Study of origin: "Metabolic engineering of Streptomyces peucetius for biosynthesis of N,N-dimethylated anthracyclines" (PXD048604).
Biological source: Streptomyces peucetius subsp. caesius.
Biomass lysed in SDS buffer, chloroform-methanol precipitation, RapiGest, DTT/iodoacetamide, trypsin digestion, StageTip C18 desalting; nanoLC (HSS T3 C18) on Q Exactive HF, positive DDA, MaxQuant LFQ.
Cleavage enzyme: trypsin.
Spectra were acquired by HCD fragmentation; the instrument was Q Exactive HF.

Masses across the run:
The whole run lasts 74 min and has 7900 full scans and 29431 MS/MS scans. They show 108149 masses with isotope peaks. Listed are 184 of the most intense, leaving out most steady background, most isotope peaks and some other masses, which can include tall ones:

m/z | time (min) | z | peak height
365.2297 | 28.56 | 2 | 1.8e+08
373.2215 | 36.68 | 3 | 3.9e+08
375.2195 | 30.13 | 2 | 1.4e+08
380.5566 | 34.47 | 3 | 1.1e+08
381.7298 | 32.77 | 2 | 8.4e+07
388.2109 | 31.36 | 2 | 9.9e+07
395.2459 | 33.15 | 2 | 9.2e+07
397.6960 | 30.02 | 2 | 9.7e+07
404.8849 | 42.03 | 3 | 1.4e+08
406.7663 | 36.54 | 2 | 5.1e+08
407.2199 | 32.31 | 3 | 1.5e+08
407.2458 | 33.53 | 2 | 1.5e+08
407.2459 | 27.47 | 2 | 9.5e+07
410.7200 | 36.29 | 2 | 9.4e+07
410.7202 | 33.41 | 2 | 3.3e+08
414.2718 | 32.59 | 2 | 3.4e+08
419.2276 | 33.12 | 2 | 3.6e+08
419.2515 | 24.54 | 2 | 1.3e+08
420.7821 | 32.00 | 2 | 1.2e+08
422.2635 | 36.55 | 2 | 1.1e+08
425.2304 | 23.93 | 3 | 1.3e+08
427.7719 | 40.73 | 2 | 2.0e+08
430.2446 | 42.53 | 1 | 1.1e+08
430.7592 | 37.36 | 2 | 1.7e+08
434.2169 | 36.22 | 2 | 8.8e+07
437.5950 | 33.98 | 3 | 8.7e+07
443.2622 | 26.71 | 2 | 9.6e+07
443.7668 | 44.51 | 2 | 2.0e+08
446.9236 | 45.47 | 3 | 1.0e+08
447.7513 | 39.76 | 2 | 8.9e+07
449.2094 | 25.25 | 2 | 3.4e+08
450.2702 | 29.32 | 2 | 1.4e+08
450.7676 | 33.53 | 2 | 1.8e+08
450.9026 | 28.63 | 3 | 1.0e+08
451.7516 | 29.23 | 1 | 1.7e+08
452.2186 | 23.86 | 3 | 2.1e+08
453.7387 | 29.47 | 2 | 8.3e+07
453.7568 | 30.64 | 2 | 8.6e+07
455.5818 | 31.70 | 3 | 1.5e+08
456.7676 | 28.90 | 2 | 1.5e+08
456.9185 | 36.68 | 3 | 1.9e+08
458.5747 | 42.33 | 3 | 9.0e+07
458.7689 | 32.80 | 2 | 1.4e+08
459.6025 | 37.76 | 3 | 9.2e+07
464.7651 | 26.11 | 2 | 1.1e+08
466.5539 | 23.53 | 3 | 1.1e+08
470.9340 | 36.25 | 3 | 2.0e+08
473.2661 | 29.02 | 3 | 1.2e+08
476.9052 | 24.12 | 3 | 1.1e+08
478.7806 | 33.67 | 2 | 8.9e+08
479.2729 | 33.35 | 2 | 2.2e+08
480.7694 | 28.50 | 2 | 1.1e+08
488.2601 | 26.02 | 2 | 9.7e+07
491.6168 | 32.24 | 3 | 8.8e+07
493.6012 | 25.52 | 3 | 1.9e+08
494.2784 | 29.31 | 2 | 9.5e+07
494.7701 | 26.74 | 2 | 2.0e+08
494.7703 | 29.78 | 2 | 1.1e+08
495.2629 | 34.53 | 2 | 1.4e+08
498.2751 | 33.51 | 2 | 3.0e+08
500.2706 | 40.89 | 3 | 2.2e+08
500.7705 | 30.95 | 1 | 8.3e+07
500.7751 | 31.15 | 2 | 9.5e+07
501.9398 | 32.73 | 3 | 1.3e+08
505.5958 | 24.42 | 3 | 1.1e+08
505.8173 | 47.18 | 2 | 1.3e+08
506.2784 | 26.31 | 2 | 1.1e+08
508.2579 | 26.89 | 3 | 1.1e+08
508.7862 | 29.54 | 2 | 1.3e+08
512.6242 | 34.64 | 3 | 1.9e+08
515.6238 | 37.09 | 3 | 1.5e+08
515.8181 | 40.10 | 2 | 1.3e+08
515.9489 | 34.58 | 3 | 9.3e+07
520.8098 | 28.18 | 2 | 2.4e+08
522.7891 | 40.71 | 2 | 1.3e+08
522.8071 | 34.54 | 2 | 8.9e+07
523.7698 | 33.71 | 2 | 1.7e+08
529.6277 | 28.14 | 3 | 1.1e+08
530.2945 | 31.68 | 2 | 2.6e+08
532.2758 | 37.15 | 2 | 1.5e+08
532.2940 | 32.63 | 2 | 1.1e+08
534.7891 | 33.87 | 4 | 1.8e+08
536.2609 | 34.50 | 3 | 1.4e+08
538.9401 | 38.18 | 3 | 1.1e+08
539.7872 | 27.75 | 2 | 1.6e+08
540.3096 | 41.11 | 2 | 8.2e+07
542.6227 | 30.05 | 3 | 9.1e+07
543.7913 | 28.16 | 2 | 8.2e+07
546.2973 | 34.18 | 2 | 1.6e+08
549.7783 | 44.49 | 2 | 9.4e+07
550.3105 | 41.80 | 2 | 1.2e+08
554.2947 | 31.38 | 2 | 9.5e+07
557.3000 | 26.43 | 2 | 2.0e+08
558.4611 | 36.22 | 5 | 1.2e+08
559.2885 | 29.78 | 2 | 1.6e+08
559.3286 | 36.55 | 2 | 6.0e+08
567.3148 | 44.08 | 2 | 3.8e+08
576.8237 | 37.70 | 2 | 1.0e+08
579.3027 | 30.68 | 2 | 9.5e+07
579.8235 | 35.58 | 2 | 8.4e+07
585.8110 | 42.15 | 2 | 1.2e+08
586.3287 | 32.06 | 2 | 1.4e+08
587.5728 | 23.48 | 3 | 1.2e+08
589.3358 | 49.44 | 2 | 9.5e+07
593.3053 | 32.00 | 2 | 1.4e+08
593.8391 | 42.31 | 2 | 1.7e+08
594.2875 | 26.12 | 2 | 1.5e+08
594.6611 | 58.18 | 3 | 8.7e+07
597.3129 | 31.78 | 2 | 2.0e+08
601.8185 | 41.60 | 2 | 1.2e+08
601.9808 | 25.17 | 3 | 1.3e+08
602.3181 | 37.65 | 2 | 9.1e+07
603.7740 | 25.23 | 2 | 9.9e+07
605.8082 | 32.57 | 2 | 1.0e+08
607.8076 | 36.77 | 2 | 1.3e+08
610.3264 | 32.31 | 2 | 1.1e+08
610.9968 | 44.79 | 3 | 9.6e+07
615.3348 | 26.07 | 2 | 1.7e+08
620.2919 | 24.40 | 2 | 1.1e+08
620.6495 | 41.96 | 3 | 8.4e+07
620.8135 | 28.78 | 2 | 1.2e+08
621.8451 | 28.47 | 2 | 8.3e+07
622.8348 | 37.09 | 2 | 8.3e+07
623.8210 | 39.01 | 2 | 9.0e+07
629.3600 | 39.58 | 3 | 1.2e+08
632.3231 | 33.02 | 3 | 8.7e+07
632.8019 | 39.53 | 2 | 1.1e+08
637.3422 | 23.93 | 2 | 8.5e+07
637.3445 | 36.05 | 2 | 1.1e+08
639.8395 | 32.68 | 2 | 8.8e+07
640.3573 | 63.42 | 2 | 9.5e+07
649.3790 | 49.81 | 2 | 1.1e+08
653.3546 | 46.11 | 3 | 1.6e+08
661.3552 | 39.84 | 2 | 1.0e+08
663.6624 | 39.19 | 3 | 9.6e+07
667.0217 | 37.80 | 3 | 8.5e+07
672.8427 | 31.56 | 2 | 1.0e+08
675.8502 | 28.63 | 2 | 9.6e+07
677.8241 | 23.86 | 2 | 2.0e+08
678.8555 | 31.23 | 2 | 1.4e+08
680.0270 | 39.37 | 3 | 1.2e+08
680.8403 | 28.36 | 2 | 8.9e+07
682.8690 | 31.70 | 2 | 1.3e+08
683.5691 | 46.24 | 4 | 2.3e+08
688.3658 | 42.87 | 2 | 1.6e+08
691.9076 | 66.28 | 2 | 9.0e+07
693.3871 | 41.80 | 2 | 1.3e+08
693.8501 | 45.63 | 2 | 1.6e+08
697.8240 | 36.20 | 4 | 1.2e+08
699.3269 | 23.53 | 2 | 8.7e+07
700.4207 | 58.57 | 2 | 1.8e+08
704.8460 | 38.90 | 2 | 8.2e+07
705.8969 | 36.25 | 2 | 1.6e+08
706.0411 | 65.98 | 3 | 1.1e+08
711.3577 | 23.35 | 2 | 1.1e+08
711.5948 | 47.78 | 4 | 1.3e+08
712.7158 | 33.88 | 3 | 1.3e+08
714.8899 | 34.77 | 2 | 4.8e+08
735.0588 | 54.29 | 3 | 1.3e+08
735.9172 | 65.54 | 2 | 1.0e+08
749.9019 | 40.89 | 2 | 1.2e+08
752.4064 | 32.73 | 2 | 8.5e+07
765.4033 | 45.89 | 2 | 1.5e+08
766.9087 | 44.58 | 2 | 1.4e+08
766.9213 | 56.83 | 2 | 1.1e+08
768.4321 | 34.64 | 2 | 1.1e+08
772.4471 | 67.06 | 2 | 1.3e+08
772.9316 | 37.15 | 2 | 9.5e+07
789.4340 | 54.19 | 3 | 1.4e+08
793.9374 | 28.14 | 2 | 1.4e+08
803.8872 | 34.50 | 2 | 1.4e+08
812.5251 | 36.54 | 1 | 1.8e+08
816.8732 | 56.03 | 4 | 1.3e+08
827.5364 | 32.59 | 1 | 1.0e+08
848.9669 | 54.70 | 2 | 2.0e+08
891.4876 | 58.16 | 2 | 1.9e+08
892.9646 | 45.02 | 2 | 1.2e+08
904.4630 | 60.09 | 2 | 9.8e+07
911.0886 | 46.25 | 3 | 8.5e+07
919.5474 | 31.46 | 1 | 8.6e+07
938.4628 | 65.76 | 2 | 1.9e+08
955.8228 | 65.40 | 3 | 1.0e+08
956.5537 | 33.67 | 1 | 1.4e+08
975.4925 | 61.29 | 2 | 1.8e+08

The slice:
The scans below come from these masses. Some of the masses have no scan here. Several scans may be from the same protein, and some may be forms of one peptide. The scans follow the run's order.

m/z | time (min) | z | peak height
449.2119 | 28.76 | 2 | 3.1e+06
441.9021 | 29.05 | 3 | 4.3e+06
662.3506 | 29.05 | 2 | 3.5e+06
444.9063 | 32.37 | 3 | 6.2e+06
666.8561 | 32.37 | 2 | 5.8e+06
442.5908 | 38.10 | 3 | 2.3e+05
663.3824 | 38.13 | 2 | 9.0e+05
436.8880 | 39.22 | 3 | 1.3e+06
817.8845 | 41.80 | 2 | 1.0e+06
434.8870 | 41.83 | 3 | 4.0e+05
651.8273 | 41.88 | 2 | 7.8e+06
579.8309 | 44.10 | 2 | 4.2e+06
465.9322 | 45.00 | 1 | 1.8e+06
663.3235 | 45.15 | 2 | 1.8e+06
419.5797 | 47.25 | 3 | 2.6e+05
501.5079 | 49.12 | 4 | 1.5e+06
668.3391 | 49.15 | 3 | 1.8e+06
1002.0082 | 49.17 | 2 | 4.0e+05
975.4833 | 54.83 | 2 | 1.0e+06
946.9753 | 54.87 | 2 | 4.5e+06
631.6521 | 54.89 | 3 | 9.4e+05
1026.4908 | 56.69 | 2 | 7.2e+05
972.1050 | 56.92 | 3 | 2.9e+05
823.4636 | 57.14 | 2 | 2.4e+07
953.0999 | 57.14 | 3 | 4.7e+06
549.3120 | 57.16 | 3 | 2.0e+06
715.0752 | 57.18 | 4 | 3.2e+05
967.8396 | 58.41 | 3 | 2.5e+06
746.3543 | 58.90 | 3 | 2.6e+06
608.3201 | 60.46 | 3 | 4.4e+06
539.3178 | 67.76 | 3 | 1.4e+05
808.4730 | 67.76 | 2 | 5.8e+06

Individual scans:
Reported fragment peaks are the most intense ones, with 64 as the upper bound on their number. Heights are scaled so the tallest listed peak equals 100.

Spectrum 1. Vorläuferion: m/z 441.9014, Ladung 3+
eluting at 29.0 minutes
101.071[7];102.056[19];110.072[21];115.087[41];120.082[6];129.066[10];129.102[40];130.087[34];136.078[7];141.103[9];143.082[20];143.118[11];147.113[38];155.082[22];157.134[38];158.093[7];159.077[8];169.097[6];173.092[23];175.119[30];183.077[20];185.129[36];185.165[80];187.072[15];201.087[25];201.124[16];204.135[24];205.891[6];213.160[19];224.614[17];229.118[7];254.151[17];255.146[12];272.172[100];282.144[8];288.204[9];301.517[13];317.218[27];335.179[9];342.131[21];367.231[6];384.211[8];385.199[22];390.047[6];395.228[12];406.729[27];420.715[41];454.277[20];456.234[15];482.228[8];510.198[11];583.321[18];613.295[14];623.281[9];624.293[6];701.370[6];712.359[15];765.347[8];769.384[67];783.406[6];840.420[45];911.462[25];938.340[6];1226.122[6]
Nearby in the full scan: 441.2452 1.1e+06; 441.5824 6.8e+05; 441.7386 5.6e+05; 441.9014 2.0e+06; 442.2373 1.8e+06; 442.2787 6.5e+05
Peak assignments:
m/z 147.113: y1
m/z 317.218: y3
m/z 454.277: y4
m/z 583.321: y5
m/z 712.359: y6
m/z 769.384: y7
m/z 385.199: y7 2+
m/z 840.420: y8
m/z 420.715: y8 2+
m/z 911.462: y9
m/z 456.234: y9 2+
m/z 201.087: b2
m/z 129.102: y1-H2O
m/z 130.087: y1-NH3
m/z 183.077: b2-H2O
m/z 282.144: b3-H2O
m/z 395.228: b4-H2O
m/z 102.056: a1
m/z 173.092: a2
m/z 110.072: imm H
Call: EAVLAAGEEHGLK
Conf.: secure
Source protein: Glutamate--tRNA ligase (gltX, A0ABY6IC94)

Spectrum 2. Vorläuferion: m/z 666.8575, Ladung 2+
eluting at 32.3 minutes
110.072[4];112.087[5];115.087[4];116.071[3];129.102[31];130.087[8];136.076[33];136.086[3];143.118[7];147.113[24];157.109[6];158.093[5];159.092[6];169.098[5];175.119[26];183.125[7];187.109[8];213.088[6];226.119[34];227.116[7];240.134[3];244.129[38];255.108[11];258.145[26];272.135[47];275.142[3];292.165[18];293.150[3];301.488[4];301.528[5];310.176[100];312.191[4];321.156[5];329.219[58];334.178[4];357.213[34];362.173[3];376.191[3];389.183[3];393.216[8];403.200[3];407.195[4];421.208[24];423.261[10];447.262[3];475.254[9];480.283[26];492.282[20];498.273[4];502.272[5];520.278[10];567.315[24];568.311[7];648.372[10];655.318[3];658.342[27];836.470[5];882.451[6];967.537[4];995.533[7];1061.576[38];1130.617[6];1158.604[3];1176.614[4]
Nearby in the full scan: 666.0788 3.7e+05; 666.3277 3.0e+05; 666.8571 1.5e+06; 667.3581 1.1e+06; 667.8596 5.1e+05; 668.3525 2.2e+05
Peak assignments:
m/z 175.119: y1
m/z 836.470: y7
m/z 1061.576: y9
m/z 1176.614: y10
m/z 272.135: b2
m/z 655.318: b6
m/z 882.451: b8
m/z 995.533: b9
m/z 498.273: b9 2+
m/z 1158.604: b10
m/z 157.109: y1-H2O
m/z 158.093: y1-NH3
m/z 321.156: y2-NH3
m/z 255.108: b2-NH3
m/z 376.191: b7-NH3 2+
m/z 967.537: a9
m/z 658.342: precursor-NH3 2+
m/z 112.087: imm R-NH3
m/z 136.076: imm Y
Call: RDPQASLNLYR
Conf.: secure
Source protein: Glutamate--tRNA ligase (gltX, A0ABY6IC94)

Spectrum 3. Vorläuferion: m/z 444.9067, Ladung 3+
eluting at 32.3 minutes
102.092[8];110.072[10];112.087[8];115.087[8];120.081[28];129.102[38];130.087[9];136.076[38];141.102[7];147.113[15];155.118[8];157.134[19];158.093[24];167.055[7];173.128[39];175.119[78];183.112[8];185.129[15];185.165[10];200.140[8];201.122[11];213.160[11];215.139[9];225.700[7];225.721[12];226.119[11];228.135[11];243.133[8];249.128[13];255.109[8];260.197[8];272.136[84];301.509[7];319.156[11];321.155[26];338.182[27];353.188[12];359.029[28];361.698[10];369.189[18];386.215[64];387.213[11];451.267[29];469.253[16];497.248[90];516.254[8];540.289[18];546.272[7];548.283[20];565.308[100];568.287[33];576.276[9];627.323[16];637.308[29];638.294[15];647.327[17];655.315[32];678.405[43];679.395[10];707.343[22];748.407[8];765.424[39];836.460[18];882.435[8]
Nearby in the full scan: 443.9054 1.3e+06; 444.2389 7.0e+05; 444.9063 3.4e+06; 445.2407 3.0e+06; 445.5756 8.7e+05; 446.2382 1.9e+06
Same neutral mass as scan 2, in a different charge state and at about the same time. The peaks in common include scan 2's b2, b6, b8, y1 and y7.
Peak assignments:
m/z 175.119: y1
m/z 338.182: y2
m/z 451.267: y3
m/z 565.308: y4
m/z 765.424: y6
m/z 836.460: y7
m/z 272.136: b2
m/z 369.189: b3
m/z 497.248: b4
m/z 249.128: b4 2+
m/z 568.287: b5
m/z 655.315: b6
m/z 882.435: b8
m/z 158.093: y1-NH3
m/z 321.155: y2-NH3
m/z 548.283: y4-NH3
m/z 748.407: y6-NH3
m/z 255.109: b2-NH3
m/z 637.308: b6-H2O
m/z 638.294: b6-NH3
m/z 319.156: b6-H2O 2+
m/z 469.253: a4
m/z 540.289: a5
m/z 627.323: a6
m/z 173.128: int. SL-CO
m/z 183.112: int. SL-H2O
m/z 200.140: int. LN-CO
m/z 201.122: int. SL
m/z 226.119: int. PQ
m/z 228.135: int. LN
m/z 112.087: imm R-NH3
m/z 136.076: imm Y
Call: RDPQASLNLYR
Conf.: secure
Source protein: Glutamate--tRNA ligase (gltX, A0ABY6IC94)

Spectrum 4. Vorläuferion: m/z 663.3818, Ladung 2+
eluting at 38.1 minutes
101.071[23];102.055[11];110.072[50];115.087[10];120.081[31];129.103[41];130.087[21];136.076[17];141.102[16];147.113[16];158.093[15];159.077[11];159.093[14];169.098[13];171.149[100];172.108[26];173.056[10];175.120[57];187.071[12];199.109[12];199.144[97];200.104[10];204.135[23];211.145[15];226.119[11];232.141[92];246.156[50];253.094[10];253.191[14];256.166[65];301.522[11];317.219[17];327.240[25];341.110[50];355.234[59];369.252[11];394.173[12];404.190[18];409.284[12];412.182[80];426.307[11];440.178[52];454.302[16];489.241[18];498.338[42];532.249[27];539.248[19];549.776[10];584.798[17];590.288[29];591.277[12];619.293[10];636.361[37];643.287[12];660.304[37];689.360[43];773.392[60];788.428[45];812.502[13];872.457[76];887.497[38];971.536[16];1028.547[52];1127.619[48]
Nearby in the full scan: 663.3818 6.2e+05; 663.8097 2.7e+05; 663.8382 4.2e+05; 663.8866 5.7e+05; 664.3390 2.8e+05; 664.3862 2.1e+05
Peak assignments:
m/z 175.120: y1
m/z 232.141: y2
m/z 404.190: y4
m/z 532.249: y5
m/z 660.304: y6
m/z 773.392: y7
m/z 872.457: y8
m/z 971.536: y9
m/z 1028.547: y10
m/z 1127.619: y11
m/z 199.144: b2
m/z 355.234: b4
m/z 454.302: b5
m/z 158.093: y1-NH3
m/z 643.287: y6-NH3
m/z 171.149: a2
m/z 327.240: a4
m/z 426.307: a5
m/z 173.056: int. GN[Deamidated]
m/z 256.166: int. VVG
m/z 369.252: int. GVVI
m/z 101.071: imm Q
Call: VVVGVVIQQGN[Deamidated]GR
Conf.: secure

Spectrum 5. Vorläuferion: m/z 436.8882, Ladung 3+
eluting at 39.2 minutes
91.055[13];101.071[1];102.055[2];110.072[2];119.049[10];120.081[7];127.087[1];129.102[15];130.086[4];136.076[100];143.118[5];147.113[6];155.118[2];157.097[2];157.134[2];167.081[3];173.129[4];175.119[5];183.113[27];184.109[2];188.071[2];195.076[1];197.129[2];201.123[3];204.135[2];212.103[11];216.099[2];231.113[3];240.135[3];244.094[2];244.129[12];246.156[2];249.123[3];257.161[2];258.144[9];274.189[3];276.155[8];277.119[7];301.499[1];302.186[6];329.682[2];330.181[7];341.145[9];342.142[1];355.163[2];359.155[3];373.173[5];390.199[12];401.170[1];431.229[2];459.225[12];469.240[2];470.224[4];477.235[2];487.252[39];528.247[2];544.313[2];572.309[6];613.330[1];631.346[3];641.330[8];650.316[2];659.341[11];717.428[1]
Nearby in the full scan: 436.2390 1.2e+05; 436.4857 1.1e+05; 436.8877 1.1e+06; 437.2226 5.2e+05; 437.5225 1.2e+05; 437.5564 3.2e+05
Peak assignments:
m/z 147.113: y1
m/z 276.155: y2
m/z 390.199: y3
m/z 487.252: y4
m/z 244.129: y4 2+
m/z 650.316: y5
m/z 231.113: b2
m/z 330.181: b3
m/z 459.225: b4
m/z 572.309: b5
m/z 659.341: b6
m/z 129.102: y1-H2O
m/z 130.086: y1-NH3
m/z 258.144: y2-H2O
m/z 373.173: y3-NH3
m/z 469.240: y4-H2O
m/z 470.224: y4-NH3
m/z 641.330: b6-H2O
m/z 302.186: a3
m/z 431.229: a4
m/z 544.313: a5
m/z 631.346: a6
m/z 173.129: int. LS-CO
m/z 183.113: int. LS-H2O
m/z 184.109: int. PN-CO
m/z 201.123: int. LS
m/z 212.103: int. PN
m/z 216.099: int. NE-CO
m/z 244.094: int. NE
m/z 341.145: int. PNE
m/z 102.055: imm E
m/z 136.076: imm Y
Call: VMVELSYPNEK
Conf.: favoured

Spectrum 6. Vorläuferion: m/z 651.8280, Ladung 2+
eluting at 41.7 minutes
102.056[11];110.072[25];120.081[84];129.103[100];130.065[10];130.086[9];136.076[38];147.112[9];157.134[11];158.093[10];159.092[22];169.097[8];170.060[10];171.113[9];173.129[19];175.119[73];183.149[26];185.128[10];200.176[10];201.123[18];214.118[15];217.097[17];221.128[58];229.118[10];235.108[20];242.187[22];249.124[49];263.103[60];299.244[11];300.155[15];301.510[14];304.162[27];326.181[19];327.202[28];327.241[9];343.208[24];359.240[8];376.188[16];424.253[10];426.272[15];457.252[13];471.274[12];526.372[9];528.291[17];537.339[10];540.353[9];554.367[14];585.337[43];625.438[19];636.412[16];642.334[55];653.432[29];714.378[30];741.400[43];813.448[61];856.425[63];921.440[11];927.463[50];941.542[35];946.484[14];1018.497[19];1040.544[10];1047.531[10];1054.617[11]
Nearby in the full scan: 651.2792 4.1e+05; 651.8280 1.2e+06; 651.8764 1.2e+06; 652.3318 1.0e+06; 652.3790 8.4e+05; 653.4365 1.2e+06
Peak assignments:
m/z 175.119: y1
m/z 343.208: y3
m/z 457.252: y4
m/z 528.291: y5
m/z 642.334: y6
m/z 741.400: y7
m/z 856.425: y8
m/z 927.463: y9
m/z 1040.544: y10
m/z 263.103: b2
m/z 376.188: b3
m/z 158.093: y1-NH3
m/z 326.181: y3-NH3
m/z 235.108: a2
m/z 300.155: int. DLA
m/z 120.081: imm F
Call: FDLADVNANPAR
Conf.: secure
Source protein: Glutamate--tRNA ligase (gltX, A0ABY6IC94)
Looks chimeric with: TFLKVEPEALR (2+), giving b2 249.124, y3 359.240, y5 585.337, y6 714.378, y7 813.448, y8 941.542

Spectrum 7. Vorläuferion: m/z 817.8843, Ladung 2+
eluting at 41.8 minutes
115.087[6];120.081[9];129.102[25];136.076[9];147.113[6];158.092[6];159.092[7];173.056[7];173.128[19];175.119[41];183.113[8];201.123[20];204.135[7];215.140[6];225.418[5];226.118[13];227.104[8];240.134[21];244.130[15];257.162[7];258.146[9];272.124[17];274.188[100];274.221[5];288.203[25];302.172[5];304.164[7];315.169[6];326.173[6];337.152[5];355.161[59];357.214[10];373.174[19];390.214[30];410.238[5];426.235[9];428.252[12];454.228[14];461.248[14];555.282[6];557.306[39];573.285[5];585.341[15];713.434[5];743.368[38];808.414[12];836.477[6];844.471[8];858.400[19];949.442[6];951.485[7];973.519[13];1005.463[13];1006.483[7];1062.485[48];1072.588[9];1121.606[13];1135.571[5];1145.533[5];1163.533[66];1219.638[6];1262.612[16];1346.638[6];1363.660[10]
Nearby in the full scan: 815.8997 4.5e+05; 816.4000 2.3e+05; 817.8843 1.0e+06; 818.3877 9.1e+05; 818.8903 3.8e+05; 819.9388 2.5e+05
Peak assignments:
m/z 175.119: y1
m/z 274.188: y2
m/z 557.306: y5
m/z 743.368: y7
m/z 858.400: y8
m/z 1005.463: y9
m/z 1062.485: y10
m/z 1163.533: y11
m/z 1262.612: y12
m/z 1363.660: y13
m/z 173.056: b2
m/z 272.124: b3
m/z 373.174: b4
m/z 573.285: b6
m/z 158.092: y1-NH3
m/z 257.162: y2-NH3
m/z 1145.533: y11-H2O
m/z 1346.638: y13-NH3
m/z 355.161: b4-H2O
m/z 454.228: b5-H2O
m/z 555.282: b6-H2O
m/z 244.130: a3
m/z 173.128: int. VT-CO
m/z 183.113: int. VT-H2O
m/z 201.123: int. VT
m/z 227.104: int. EP
m/z 240.134: int. GVT-H2O
m/z 258.146: int. GVT
m/z 302.172: int. TVT
m/z 357.214: int. GVTV
m/z 120.081: imm F
Call: DGVTVTGFDGEPADVR
Conf.: probable

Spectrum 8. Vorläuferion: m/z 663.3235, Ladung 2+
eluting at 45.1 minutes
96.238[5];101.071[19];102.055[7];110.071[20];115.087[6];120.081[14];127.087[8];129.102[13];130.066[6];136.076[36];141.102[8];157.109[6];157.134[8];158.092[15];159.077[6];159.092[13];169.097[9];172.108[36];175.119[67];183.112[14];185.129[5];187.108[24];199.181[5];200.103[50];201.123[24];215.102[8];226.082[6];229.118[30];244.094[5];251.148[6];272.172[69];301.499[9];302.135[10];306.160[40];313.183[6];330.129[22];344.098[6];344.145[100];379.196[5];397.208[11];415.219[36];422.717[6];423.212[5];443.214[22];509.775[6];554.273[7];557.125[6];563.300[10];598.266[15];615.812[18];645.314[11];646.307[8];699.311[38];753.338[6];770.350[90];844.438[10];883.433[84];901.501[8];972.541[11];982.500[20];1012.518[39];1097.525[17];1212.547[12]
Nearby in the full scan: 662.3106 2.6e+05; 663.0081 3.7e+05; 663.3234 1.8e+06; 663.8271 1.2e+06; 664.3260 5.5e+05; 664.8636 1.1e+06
Peak assignments:
m/z 175.119: y1
m/z 306.160: y2
m/z 598.266: y4
m/z 699.311: y5
m/z 770.350: y6
m/z 883.433: y7
m/z 982.500: y8
m/z 1097.525: y9
m/z 1212.547: y10
m/z 229.118: b2
m/z 344.145: b3
m/z 443.214: b4
m/z 157.109: y1-H2O
m/z 158.092: y1-NH3
m/z 201.123: a2
m/z 415.219: a4
m/z 157.134: int. IA-CO
m/z 185.129: int. IA
m/z 187.108: int. DV-CO
m/z 215.102: int. DV
m/z 330.129: int. DDV
m/z 102.055: imm E
m/z 136.076: imm Y
Call: IDDVIATYEMR
Conf.: secure

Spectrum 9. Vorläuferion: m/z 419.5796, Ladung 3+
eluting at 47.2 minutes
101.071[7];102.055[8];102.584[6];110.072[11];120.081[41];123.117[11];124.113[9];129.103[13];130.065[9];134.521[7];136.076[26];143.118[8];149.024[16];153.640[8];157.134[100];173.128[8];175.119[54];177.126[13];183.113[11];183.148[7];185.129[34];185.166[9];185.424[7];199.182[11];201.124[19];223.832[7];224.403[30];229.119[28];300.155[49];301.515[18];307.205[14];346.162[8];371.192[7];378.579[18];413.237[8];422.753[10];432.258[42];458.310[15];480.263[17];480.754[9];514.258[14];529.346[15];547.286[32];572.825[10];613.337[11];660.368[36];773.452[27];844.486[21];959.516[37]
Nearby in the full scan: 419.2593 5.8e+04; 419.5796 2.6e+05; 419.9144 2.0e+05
Peak assignments:
m/z 175.119: y1
m/z 432.258: y3
m/z 547.286: y4
m/z 660.368: y5
m/z 773.452: y6
m/z 844.486: y7
m/z 422.753: y7 2+
m/z 959.516: y8
m/z 480.263: y8 2+
m/z 185.129: b2
m/z 413.237: b4
m/z 157.134: a2
m/z 201.124: int. LD-CO
m/z 229.119: int. LD
m/z 300.155: int. ALD
m/z 371.192: int. ALDA
m/z 102.055: imm E
Call: IALDALLDKER
Conf.: secure

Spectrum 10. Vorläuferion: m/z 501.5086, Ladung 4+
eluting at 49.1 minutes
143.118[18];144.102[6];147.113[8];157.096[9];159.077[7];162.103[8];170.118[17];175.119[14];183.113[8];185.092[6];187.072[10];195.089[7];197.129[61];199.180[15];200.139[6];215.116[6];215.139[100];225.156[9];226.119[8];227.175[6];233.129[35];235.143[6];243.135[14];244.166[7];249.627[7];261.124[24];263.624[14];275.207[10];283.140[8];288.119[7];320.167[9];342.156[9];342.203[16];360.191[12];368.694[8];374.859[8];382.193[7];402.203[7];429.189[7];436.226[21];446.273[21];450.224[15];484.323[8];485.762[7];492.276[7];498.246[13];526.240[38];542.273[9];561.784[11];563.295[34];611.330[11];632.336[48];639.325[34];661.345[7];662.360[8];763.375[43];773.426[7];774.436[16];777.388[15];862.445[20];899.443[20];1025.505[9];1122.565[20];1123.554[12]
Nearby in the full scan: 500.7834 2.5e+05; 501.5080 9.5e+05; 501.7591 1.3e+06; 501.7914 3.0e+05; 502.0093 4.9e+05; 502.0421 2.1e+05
Peak assignments:
m/z 147.113: y1
m/z 275.207: y2
m/z 446.273: y4
m/z 632.336: y6
m/z 763.375: y7
m/z 382.193: y7 2+
m/z 862.445: y8
m/z 1025.505: y9
m/z 1122.565: y10
m/z 561.784: y10 2+
m/z 374.859: y10 3+
m/z 243.135: b2
m/z 1123.554: b10-H2O
m/z 215.139: a2
m/z 342.156: int. FGH
m/z 360.191: int. PYV
m/z 429.189: int. SFGH
m/z 526.240: int. PSFGH
m/z 639.325: int. PSFGHL
Call: EIPSFGHLPYVMGEGNKK
Conf.: secure
Source protein: Glutamate--tRNA ligase (gltX, A0ABY6IC94)

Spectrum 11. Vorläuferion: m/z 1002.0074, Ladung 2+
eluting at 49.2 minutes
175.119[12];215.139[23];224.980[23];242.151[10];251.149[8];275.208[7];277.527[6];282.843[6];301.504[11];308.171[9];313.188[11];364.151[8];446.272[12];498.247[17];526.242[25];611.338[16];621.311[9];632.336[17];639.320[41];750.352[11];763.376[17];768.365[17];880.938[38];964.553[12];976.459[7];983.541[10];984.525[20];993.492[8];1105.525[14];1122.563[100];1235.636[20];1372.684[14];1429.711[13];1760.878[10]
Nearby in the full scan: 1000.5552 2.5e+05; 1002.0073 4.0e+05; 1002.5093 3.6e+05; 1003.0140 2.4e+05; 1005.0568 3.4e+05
Same neutral mass as scan 10, at another charge and at about the same time. Recurring here: scan 10's y2, y4, y6, y7 and y10.
Peak assignments:
m/z 275.208: y2
m/z 446.272: y4
m/z 632.336: y6
m/z 763.376: y7
m/z 1122.563: y10
m/z 1235.636: y11
m/z 1372.684: y12
m/z 1429.711: y13
m/z 1760.878: y16
m/z 880.938: y16 2+
m/z 768.365: b7
m/z 1105.525: y10-NH3
m/z 750.352: b7-H2O
m/z 215.139: a2
m/z 993.492: precursor-NH3 2+
m/z 251.149: int. HL
m/z 308.171: int. GHL
m/z 526.242: int. PSFGH
m/z 639.320: int. PSFGHL
Call: EIPSFGHLPYVMGEGNKK
Conf.: secure
Source protein: Glutamate--tRNA ligase (gltX, A0ABY6IC94)

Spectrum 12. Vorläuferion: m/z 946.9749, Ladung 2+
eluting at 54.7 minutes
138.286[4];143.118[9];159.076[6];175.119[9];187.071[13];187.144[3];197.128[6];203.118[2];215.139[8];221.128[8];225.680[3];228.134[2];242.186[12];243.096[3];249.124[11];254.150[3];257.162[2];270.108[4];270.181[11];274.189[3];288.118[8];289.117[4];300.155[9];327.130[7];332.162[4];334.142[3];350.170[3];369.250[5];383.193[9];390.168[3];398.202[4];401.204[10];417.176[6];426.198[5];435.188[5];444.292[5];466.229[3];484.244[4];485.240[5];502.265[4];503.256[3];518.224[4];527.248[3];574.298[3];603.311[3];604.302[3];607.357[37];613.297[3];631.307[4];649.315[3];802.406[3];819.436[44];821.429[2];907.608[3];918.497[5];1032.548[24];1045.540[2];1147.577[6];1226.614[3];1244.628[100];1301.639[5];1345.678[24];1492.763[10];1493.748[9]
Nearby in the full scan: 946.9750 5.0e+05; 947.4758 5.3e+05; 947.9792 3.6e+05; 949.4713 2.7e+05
Peak assignments:
m/z 175.119: y1
m/z 274.189: y2
m/z 444.292: y4
m/z 607.357: y5
m/z 819.436: y7
m/z 918.497: y8
m/z 1032.548: y9
m/z 1147.577: y10
m/z 574.298: y10 2+
m/z 1244.628: y11
m/z 1345.678: y12
m/z 1492.763: y13
m/z 187.071: b2
m/z 300.155: b3
m/z 401.204: b4
m/z 649.315: b6
m/z 257.162: y2-NH3
m/z 802.406: y7-NH3
m/z 1226.614: y11-H2O
m/z 383.193: b4-H2O
m/z 631.307: b6-H2O
m/z 159.076: a2
m/z 187.144: int. LT-CO
m/z 197.128: int. VP
m/z 215.139: int. LT
m/z 221.128: int. TF-CO
m/z 249.124: int. TF
m/z 270.181: int. GIV
m/z 327.130: int. PDN
m/z 332.162: int. TFT-H2O
m/z 350.170: int. TFT
m/z 426.198: int. PDNV
Call: GELTFTPDNVPDYGIVR
Conf.: secure
Source protein: Glutamate--tRNA ligase (gltX, A0ABY6IC94)

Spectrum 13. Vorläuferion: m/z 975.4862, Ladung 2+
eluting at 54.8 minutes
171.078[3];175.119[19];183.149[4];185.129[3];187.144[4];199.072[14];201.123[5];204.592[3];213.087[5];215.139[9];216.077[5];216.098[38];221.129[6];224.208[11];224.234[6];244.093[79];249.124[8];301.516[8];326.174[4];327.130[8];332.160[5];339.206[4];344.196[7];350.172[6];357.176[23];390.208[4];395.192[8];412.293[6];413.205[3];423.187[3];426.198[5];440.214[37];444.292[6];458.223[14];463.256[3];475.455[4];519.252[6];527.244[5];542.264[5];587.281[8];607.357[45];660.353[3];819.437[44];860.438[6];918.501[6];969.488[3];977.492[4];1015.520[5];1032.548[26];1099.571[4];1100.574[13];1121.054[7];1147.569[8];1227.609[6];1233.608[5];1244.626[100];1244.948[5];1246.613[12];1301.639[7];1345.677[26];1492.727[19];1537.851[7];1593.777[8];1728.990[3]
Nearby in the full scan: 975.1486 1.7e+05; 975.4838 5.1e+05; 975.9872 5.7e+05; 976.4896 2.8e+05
Compared with scan 12, the neutral mass is about 57.02 Da heavier. Shared peaks include that scan's y4, y5, y7, y8, y9, y10, y11 and y12. Shifted by that mass: that scan's b2 to 244.093, b3 to 357.176, b4 to 458.223.
Peak assignments:
m/z 175.119: y1
m/z 444.292: y4
m/z 607.357: y5
m/z 819.437: y7
m/z 918.501: y8
m/z 1032.548: y9
m/z 1147.569: y10
m/z 1244.626: y11
m/z 1345.677: y12
m/z 1492.727: y13
m/z 1593.777: y14
m/z 244.093: b2
m/z 357.176: b3
m/z 458.223: b4
m/z 1015.520: y9-NH3
m/z 1227.609: y11-NH3
m/z 440.214: b4-H2O
m/z 587.281: b5-H2O
m/z 216.098: a2
m/z 187.144: int. LT-CO
m/z 213.087: int. PD
m/z 215.139: int. LT
m/z 221.129: int. TF-CO
m/z 249.124: int. TF
m/z 327.130: int. PDN
m/z 332.160: int. TFT-H2O
m/z 350.172: int. TFT
m/z 426.198: int. PDNV
m/z 463.256: int. LTFT
Call: [Carbamidomethyl]-GELTFTPDNVPDYGIVR
Conf.: favoured
Source protein: Glutamate--tRNA ligase (gltX, A0ABY6IC94), if the peptide is right

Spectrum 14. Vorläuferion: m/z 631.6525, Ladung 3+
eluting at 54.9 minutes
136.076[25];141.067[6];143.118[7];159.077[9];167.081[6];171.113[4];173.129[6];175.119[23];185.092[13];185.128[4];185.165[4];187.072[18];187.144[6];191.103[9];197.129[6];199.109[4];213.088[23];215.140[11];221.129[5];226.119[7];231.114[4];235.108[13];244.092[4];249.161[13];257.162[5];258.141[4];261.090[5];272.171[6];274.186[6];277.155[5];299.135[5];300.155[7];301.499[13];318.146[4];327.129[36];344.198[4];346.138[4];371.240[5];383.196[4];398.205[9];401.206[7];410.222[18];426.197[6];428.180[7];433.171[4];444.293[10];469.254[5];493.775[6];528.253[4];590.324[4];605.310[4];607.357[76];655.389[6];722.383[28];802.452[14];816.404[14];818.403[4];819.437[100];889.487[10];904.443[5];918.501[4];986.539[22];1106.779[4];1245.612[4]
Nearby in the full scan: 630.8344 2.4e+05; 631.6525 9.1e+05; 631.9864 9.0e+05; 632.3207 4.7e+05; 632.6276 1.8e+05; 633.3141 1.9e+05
The same neutral mass as scan 12, in a different charge state and at about the same time. Recurring here: scan 12's b3, b4, y1, y2, y4, y5, y7 and y8.
Peak assignments:
m/z 175.119: y1
m/z 274.186: y2
m/z 444.293: y4
m/z 607.357: y5
m/z 722.383: y6
m/z 819.437: y7
m/z 410.222: y7 2+
m/z 918.501: y8
m/z 187.072: b2
m/z 300.155: b3
m/z 401.206: b4
m/z 257.162: y2-NH3
m/z 590.324: y5-NH3
m/z 383.196: b4-H2O
m/z 159.077: a2
m/z 143.118: int. GI-CO
m/z 171.113: int. GI
m/z 185.092: int. PD-CO
m/z 187.144: int. LT-CO
m/z 197.129: int. VP
m/z 199.109: int. TP
m/z 213.088: int. PD
m/z 215.140: int. LT
m/z 327.129: int. PDN
m/z 426.197: int. PDNV
m/z 428.180: int. TPDN
m/z 433.171: int. PDYG
m/z 136.076: imm Y
Call: GELTFTPDNVPDYGIVR
Conf.: secure
Source protein: Glutamate--tRNA ligase (gltX, A0ABY6IC94)
Looks chimeric with: IYPSFGNLVPR (2+), giving y2 272.171, b2 277.155, y3 371.240, y6 655.389, y7 802.452, y8 889.487, y9 986.539

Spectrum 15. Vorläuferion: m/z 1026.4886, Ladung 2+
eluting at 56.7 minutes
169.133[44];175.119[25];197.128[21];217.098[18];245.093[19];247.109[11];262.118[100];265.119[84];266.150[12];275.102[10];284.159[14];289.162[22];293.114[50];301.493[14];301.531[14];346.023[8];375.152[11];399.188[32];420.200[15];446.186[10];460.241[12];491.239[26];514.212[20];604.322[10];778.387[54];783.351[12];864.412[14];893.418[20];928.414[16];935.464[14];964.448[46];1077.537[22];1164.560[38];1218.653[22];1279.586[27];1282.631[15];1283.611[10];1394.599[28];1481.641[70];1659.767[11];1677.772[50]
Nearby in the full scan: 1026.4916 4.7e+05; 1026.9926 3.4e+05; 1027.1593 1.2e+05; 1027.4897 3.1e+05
Peak assignments:
m/z 175.119: y1
m/z 289.162: y3
m/z 420.200: y4
m/z 491.239: y5
m/z 604.322: y6
m/z 778.387: y8
m/z 893.418: y9
m/z 964.448: y10
m/z 1077.537: y11
m/z 1164.560: y12
m/z 1279.586: y13
m/z 1394.599: y14
m/z 1481.641: y15
m/z 1677.772: y17
m/z 262.118: b2
m/z 1659.767: y17-H2O
m/z 245.093: b2-NH3
m/z 169.133: int. PV-CO
m/z 197.128: int. PV
m/z 266.150: int. PVS-H2O
m/z 284.159: int. PVS
m/z 399.188: int. PVSD
m/z 514.212: int. PVSDD
Call: FNLPVSDDSLADSSLAMGGR
Conf.: secure

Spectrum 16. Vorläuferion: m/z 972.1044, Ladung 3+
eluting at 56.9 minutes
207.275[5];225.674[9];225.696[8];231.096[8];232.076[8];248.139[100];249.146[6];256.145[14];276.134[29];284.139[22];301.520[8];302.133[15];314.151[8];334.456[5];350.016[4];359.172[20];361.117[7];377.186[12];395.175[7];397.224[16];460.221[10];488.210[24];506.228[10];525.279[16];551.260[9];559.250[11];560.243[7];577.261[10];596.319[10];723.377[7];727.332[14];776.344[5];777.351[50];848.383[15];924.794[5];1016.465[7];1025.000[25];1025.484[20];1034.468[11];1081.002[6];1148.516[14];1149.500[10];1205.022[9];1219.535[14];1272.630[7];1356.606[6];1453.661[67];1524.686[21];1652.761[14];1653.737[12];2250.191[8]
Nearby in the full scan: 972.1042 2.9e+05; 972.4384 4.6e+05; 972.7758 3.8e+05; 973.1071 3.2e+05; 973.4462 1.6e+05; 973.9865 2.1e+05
Peak assignments:
m/z 551.260: y4
m/z 777.351: y6
m/z 848.383: y7
m/z 1034.468: y8
m/z 1148.516: y9
m/z 1219.535: y10
m/z 1356.606: y11
m/z 1453.661: y12
m/z 727.332: y12 2+
m/z 1524.686: y13
m/z 1652.761: y14
m/z 1025.000: y17 2+
m/z 1205.022: y20 2+
m/z 276.134: b2
m/z 377.186: b3
m/z 506.228: b4
m/z 577.261: b5
m/z 1016.465: y8-H2O
m/z 1081.002: y18-NH3 2+
m/z 359.172: b3-H2O
m/z 488.210: b4-H2O
m/z 559.250: b5-H2O
m/z 248.139: a2
m/z 231.096: int. TE
m/z 232.076: int. AC[Carbamidomethyl]
m/z 256.145: int. PW-CO
m/z 284.139: int. PW
m/z 302.133: int. TEA
m/z 361.117: int. EAC[Carbamidomethyl]
m/z 397.224: int. PWL
m/z 525.279: int. PWLQ
m/z 596.319: int. PWLQA
Call: [Carbamidomethyl]-AFTEAC[Carbamidomethyl]EPWLQAPHANWAPENFDR
Conf.: favoured

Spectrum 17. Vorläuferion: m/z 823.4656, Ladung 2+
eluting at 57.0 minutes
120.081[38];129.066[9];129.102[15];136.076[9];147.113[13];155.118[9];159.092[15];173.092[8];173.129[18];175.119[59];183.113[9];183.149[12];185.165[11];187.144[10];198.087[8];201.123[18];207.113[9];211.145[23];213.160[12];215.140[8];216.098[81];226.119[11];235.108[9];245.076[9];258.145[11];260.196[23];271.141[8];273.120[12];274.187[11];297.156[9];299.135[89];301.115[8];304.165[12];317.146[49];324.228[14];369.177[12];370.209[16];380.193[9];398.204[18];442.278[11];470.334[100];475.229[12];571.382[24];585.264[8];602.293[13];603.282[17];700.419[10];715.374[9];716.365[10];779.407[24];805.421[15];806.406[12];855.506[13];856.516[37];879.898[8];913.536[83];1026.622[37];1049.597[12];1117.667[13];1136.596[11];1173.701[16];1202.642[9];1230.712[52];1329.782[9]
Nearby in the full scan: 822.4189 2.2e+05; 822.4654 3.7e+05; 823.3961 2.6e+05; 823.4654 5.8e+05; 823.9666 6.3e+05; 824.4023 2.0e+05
Peak assignments:
m/z 147.113: y1
m/z 260.196: y2
m/z 470.334: y4
m/z 571.382: y5
m/z 700.419: y6
m/z 856.516: y8
m/z 913.536: y9
m/z 1026.622: y10
m/z 1230.712: y12
m/z 1329.782: y13
m/z 216.098: b2
m/z 317.146: b3
m/z 129.102: y1-H2O
m/z 198.087: b2-H2O
m/z 299.135: b3-H2O
m/z 398.204: b4-H2O
m/z 602.293: b6-H2O
m/z 603.282: b6-NH3
m/z 715.374: b7-H2O
m/z 716.365: b7-NH3
m/z 173.129: int. TV-CO
m/z 183.113: int. TV-H2O
m/z 183.149: int. PL-CO
m/z 201.123: int. TV
m/z 211.145: int. PL
m/z 258.145: int. TVG
m/z 304.165: int. VGF
m/z 324.228: int. PLI
m/z 120.081: imm F
Call: TNTVGFIGGVETPLIK
Conf.: secure

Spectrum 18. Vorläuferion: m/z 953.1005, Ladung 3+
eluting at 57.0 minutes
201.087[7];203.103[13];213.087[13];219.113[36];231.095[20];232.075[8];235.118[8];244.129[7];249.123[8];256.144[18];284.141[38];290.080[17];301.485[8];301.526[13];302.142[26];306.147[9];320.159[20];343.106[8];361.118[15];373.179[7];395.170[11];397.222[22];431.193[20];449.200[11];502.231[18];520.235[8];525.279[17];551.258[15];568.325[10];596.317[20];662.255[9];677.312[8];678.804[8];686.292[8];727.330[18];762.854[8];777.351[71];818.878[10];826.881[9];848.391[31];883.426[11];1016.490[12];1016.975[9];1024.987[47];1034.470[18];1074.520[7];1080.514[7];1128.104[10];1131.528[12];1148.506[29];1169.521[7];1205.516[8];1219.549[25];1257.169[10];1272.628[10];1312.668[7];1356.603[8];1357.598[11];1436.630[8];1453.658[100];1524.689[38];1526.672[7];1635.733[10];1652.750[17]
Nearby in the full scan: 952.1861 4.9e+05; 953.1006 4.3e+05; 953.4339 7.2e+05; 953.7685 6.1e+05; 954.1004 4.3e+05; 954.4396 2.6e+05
Peak assignments:
m/z 551.258: y4
m/z 777.351: y6
m/z 848.391: y7
m/z 1034.470: y8
m/z 1148.506: y9
m/z 1219.549: y10
m/z 1356.603: y11
m/z 678.804: y11 2+
m/z 1453.658: y12
m/z 727.330: y12 2+
m/z 1524.689: y13
m/z 762.854: y13 2+
m/z 1652.750: y14
m/z 826.881: y14 2+
m/z 883.426: y15 2+
m/z 1024.987: y17 2+
m/z 1169.521: y19 2+
m/z 219.113: b2
m/z 320.159: b3
m/z 449.200: b4
m/z 520.235: b5
m/z 1205.516: b10
m/z 1436.630: y12-NH3
m/z 1635.733: y14-NH3
m/z 1016.490: y17-NH3 2+
m/z 1080.514: y18-H2O 2+
m/z 431.193: b4-H2O
m/z 502.231: b5-H2O
m/z 662.255: b6-H2O
m/z 201.087: int. EA
m/z 203.103: int. TE-CO
m/z 213.087: int. TE-H2O
m/z 231.095: int. TE
m/z 232.075: int. AC[Carbamidomethyl]
m/z 235.118: int. PH
m/z 249.123: int. FT
m/z 256.144: int. PW-CO
m/z 284.141: int. PW
m/z 290.080: int. C[Carbamidomethyl]E
m/z 343.106: int. EAC[Carbamidomethyl]-H2O
m/z 361.118: int. EAC[Carbamidomethyl]
m/z 397.222: int. PWL
m/z 525.279: int. PWLQ
m/z 596.317: int. PWLQA
m/z 677.312: int. PHANWA
m/z 1357.598: y11 isotope
Call: AFTEAC[Carbamidomethyl]EPWLQAPHANWAPENFDR
Conf.: secure

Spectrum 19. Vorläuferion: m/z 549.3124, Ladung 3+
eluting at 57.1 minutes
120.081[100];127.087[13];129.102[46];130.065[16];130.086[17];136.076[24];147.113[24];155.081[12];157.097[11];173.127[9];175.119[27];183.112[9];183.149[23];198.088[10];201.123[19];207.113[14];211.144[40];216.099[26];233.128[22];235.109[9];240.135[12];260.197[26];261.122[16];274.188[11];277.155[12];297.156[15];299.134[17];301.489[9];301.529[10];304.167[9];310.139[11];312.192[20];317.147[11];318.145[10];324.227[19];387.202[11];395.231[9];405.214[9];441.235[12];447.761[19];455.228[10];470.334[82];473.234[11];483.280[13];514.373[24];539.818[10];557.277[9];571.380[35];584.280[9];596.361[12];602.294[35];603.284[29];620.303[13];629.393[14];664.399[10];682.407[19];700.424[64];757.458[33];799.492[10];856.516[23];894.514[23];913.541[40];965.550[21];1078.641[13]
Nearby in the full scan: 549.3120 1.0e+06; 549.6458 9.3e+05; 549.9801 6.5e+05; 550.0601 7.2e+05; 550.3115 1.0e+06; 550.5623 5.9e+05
The same neutral mass as scan 17, in a different charge state and at about the same time. Shared peaks include scan 17's b3, y1, y2, y4, y5, y6, y8 and y9.
Peak assignments:
m/z 147.113: y1
m/z 260.197: y2
m/z 470.334: y4
m/z 571.380: y5
m/z 700.424: y6
m/z 799.492: y7
m/z 856.516: y8
m/z 913.541: y9
m/z 216.099: b2
m/z 317.147: b3
m/z 473.234: b5
m/z 620.303: b6
m/z 129.102: y1-H2O
m/z 130.086: y1-NH3
m/z 682.407: y6-H2O
m/z 198.088: b2-H2O
m/z 299.134: b3-H2O
m/z 455.228: b5-H2O
m/z 602.294: b6-H2O
m/z 603.284: b6-NH3
m/z 157.097: int. VG
m/z 173.127: int. TV-CO
m/z 183.112: int. TV-H2O
m/z 183.149: int. PL-CO
m/z 201.123: int. TV
m/z 211.144: int. PL
m/z 304.167: int. VGF
m/z 312.192: int. TPL
m/z 324.227: int. PLI
m/z 405.214: int. TVGF
m/z 441.235: int. ETPL
m/z 120.081: imm F
Call: TNTVGFIGGVETPLIK
Conf.: secure
Looks chimeric with: QKVDFAGPYLLAHQDLLIR (4+), giving y1 175.119, y4 514.373, y6 757.458, y7 894.514, y8 965.550, y9 1078.641

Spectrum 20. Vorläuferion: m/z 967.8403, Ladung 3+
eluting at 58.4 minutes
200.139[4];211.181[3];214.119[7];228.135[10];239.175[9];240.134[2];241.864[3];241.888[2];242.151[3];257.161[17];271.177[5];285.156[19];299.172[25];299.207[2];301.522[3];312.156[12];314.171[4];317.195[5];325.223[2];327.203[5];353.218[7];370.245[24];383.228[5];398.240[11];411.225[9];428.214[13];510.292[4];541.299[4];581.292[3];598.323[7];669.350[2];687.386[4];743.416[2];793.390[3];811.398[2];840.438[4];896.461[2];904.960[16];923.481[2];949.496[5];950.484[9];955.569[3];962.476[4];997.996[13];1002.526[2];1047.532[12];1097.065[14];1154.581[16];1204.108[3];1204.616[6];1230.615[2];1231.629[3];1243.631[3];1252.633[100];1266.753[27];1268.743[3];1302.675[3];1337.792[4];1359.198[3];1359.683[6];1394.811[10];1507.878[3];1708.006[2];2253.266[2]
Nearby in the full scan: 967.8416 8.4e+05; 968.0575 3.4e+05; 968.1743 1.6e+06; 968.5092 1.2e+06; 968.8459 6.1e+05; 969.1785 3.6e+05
Peak assignments:
m/z 317.195: y3
m/z 687.386: y6
m/z 1002.526: y9
m/z 840.438: y15 2+
m/z 904.960: y16 2+
m/z 962.476: y17 2+
m/z 997.996: y18 2+
m/z 1047.532: y19 2+
m/z 1097.065: y20 2+
m/z 1154.581: y21 2+
m/z 1204.108: y22 2+
m/z 1252.633: y23 2+
m/z 1359.198: y26 2+
m/z 242.151: b3
m/z 299.172: b4
m/z 398.240: b5
m/z 950.484: b19 2+
m/z 896.461: y16-NH3 2+
m/z 1243.631: y23-H2O 2+
m/z 1204.616: b13-H2O
m/z 271.177: a4
m/z 370.245: a5
m/z 214.119: int. GGV
m/z 285.156: int. AGGV
m/z 312.156: int. PVD
m/z 314.171: int. VDV
m/z 353.218: int. GVPV
m/z 411.225: int. VPVD
m/z 510.292: int. PVDVV
Call: LAGGVPVDVVADETTGYRVSVEQLEAAR
Conf.: secure

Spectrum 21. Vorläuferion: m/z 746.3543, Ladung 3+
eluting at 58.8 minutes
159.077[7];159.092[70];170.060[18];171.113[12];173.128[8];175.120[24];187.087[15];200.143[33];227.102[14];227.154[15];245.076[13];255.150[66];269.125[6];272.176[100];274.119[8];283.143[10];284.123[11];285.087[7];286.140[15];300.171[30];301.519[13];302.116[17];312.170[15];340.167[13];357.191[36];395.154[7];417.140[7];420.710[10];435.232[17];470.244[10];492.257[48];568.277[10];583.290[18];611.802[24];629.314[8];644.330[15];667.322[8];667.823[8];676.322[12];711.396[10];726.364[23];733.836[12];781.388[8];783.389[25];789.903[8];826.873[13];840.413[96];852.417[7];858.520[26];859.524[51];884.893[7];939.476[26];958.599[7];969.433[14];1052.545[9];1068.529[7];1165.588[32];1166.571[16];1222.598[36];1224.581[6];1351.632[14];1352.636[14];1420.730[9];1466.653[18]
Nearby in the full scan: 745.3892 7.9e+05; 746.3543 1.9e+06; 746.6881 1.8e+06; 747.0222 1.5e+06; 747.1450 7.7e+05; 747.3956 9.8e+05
Peak assignments:
m/z 175.120: y1
m/z 435.232: y3
m/z 492.257: y4
m/z 629.314: y5
m/z 726.364: y6
m/z 783.389: y7
m/z 840.413: y8
m/z 420.710: y8 2+
m/z 939.476: y9
m/z 470.244: y9 2+
m/z 1068.529: y10
m/z 1165.588: y11
m/z 583.290: y11 2+
m/z 1222.598: y12
m/z 611.802: y12 2+
m/z 1351.632: y13
m/z 676.322: y13 2+
m/z 1466.653: y14
m/z 733.836: y14 2+
m/z 826.873: y15 2+
m/z 969.433: y18 2+
m/z 300.171: b2
m/z 357.191: b3
m/z 667.322: y13-H2O 2+
m/z 272.176: a2
m/z 171.113: int. LG
m/z 227.102: int. PE
m/z 245.076: int. DE
m/z 274.119: int. DW-CO
m/z 284.123: int. EGP
m/z 286.140: int. GLD
m/z 302.116: int. DW
m/z 417.140: int. DWD
m/z 159.092: imm W
m/z 667.823: y13-H2O 2+ isotope
m/z 1352.636: y13 isotope
Call: WLGLDWDEGPEVGGPHGPYR
Conf.: secure
Source protein: Glutamate--tRNA ligase (gltX, A0ABY6IC94)

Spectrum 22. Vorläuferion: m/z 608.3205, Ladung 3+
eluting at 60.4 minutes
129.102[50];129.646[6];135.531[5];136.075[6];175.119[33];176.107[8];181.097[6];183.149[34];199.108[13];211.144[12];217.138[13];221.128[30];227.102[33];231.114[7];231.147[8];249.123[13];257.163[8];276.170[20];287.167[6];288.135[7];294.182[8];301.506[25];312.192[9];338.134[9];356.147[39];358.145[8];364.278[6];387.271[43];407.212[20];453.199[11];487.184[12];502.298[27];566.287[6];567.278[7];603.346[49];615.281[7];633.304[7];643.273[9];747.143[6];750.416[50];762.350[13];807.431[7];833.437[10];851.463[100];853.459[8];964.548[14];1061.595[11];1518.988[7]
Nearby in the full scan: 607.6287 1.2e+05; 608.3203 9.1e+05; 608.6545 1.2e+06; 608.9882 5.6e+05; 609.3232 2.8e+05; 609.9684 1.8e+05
Peak assignments:
m/z 175.119: y1
m/z 387.271: y3
m/z 502.298: y4
m/z 603.346: y5
m/z 750.416: y6
m/z 851.463: y7
m/z 964.548: y8
m/z 1061.595: y9
m/z 276.170: b2
m/z 407.212: b3
m/z 633.304: b5
m/z 762.350: b6
m/z 257.163: y2-NH3
m/z 183.149: int. PI-CO
m/z 199.108: int. PE-CO
m/z 211.144: int. PI
m/z 221.128: int. TF-CO
m/z 227.102: int. PE
m/z 231.114: int. TF-H2O
m/z 249.123: int. TF
m/z 294.182: int. PIT-H2O
m/z 312.192: int. PIT
m/z 338.134: int. PEE-H2O
m/z 356.147: int. PEE
m/z 358.145: int. MPE
m/z 453.199: int. PEEP
m/z 487.184: int. MPEE
m/z 566.287: int. PEEPI
Call: FKMPEEPITFTDLVR
Conf.: secure
Source protein: Glutamate--tRNA ligase (gltX, A0ABY6IC94)

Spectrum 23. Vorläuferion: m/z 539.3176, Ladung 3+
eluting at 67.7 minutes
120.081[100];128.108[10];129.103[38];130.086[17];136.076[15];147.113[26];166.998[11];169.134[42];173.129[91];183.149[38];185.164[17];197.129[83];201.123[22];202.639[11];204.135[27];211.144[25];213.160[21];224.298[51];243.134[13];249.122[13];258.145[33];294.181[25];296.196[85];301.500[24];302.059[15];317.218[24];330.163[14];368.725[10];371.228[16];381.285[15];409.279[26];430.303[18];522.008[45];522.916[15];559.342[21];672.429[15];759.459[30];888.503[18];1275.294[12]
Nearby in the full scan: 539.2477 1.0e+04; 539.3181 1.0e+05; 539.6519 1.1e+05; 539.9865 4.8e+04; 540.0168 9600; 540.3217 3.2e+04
Peak assignments:
m/z 147.113: y1
m/z 204.135: y2
m/z 317.218: y3
m/z 430.303: y4
m/z 559.342: y5
m/z 672.429: y6
m/z 759.459: y7
m/z 888.503: y8
m/z 201.123: b2
m/z 258.145: b3
m/z 371.228: b4
m/z 129.103: y1-H2O
m/z 130.086: y1-NH3
m/z 173.129: a2
m/z 183.149: int. LP-CO
m/z 211.144: int. LP
m/z 243.134: int. LE
m/z 330.163: int. ESL
m/z 120.081: imm F
Call: TVGLPLFESLEILGK
Conf.: secure
Source protein: Glutamate--tRNA ligase (gltX, A0ABY6IC94)

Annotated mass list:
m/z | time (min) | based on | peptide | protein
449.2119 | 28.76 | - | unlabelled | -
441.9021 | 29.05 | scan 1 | EAVLAAGEEHGLK | gltX
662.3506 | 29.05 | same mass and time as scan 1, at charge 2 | EAVLAAGEEHGLK | gltX
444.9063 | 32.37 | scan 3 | RDPQASLNLYR | gltX
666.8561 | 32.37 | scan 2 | RDPQASLNLYR | gltX
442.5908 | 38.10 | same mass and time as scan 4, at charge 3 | VVVGVVIQQGN[Deamidated]GR | -
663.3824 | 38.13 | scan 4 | VVVGVVIQQGN[Deamidated]GR | -
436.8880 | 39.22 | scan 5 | VMVELSYPNEK (uncertain) | -
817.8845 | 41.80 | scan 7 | DGVTVTGFDGEPADVR | -
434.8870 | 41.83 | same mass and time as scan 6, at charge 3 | FDLADVNANPAR | gltX
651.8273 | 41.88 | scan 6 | FDLADVNANPAR | gltX
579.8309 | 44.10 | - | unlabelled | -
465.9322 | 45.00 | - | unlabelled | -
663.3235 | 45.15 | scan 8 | IDDVIATYEMR | -
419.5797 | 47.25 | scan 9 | IALDALLDKER | -
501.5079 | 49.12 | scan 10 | EIPSFGHLPYVMGEGNKK | gltX
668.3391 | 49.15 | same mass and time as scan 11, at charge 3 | EIPSFGHLPYVMGEGNKK | gltX
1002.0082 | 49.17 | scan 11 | EIPSFGHLPYVMGEGNKK | gltX
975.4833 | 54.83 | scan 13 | [Carbamidomethyl]-GELTFTPDNVPDYGIVR (uncertain) | gltX, if the peptide is right
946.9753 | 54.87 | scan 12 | GELTFTPDNVPDYGIVR | gltX
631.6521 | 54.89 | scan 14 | GELTFTPDNVPDYGIVR | gltX
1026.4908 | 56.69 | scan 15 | FNLPVSDDSLADSSLAMGGR | -
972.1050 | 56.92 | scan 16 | [Carbamidomethyl]-AFTEAC[Carbamidomethyl]EPWLQAPHANWAPENFDR (uncertain) | -
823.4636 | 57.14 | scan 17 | TNTVGFIGGVETPLIK | -
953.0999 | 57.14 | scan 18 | AFTEAC[Carbamidomethyl]EPWLQAPHANWAPENFDR | -
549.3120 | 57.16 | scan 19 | TNTVGFIGGVETPLIK | -
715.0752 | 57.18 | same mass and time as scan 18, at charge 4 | AFTEAC[Carbamidomethyl]EPWLQAPHANWAPENFDR | -
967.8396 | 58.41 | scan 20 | LAGGVPVDVVADETTGYRVSVEQLEAAR | -
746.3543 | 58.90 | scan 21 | WLGLDWDEGPEVGGPHGPYR | gltX
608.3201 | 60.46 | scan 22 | FKMPEEPITFTDLVR | gltX
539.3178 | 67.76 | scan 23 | TVGLPLFESLEILGK | gltX
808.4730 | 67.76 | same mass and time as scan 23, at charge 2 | TVGLPLFESLEILGK | gltX

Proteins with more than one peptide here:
- Scans 1, 2, 3, 6, 10, 11, 12, 14, 21, 22 and 23: 8 peptides of Glutamate--tRNA ligase (gltX, A0ABY6IC94). These scans cover residues 67-86, 159-190, 241-258, 262-272, 308-319, 434-446 and 462-476 of its 492 residues. Scan 13 may belong here too.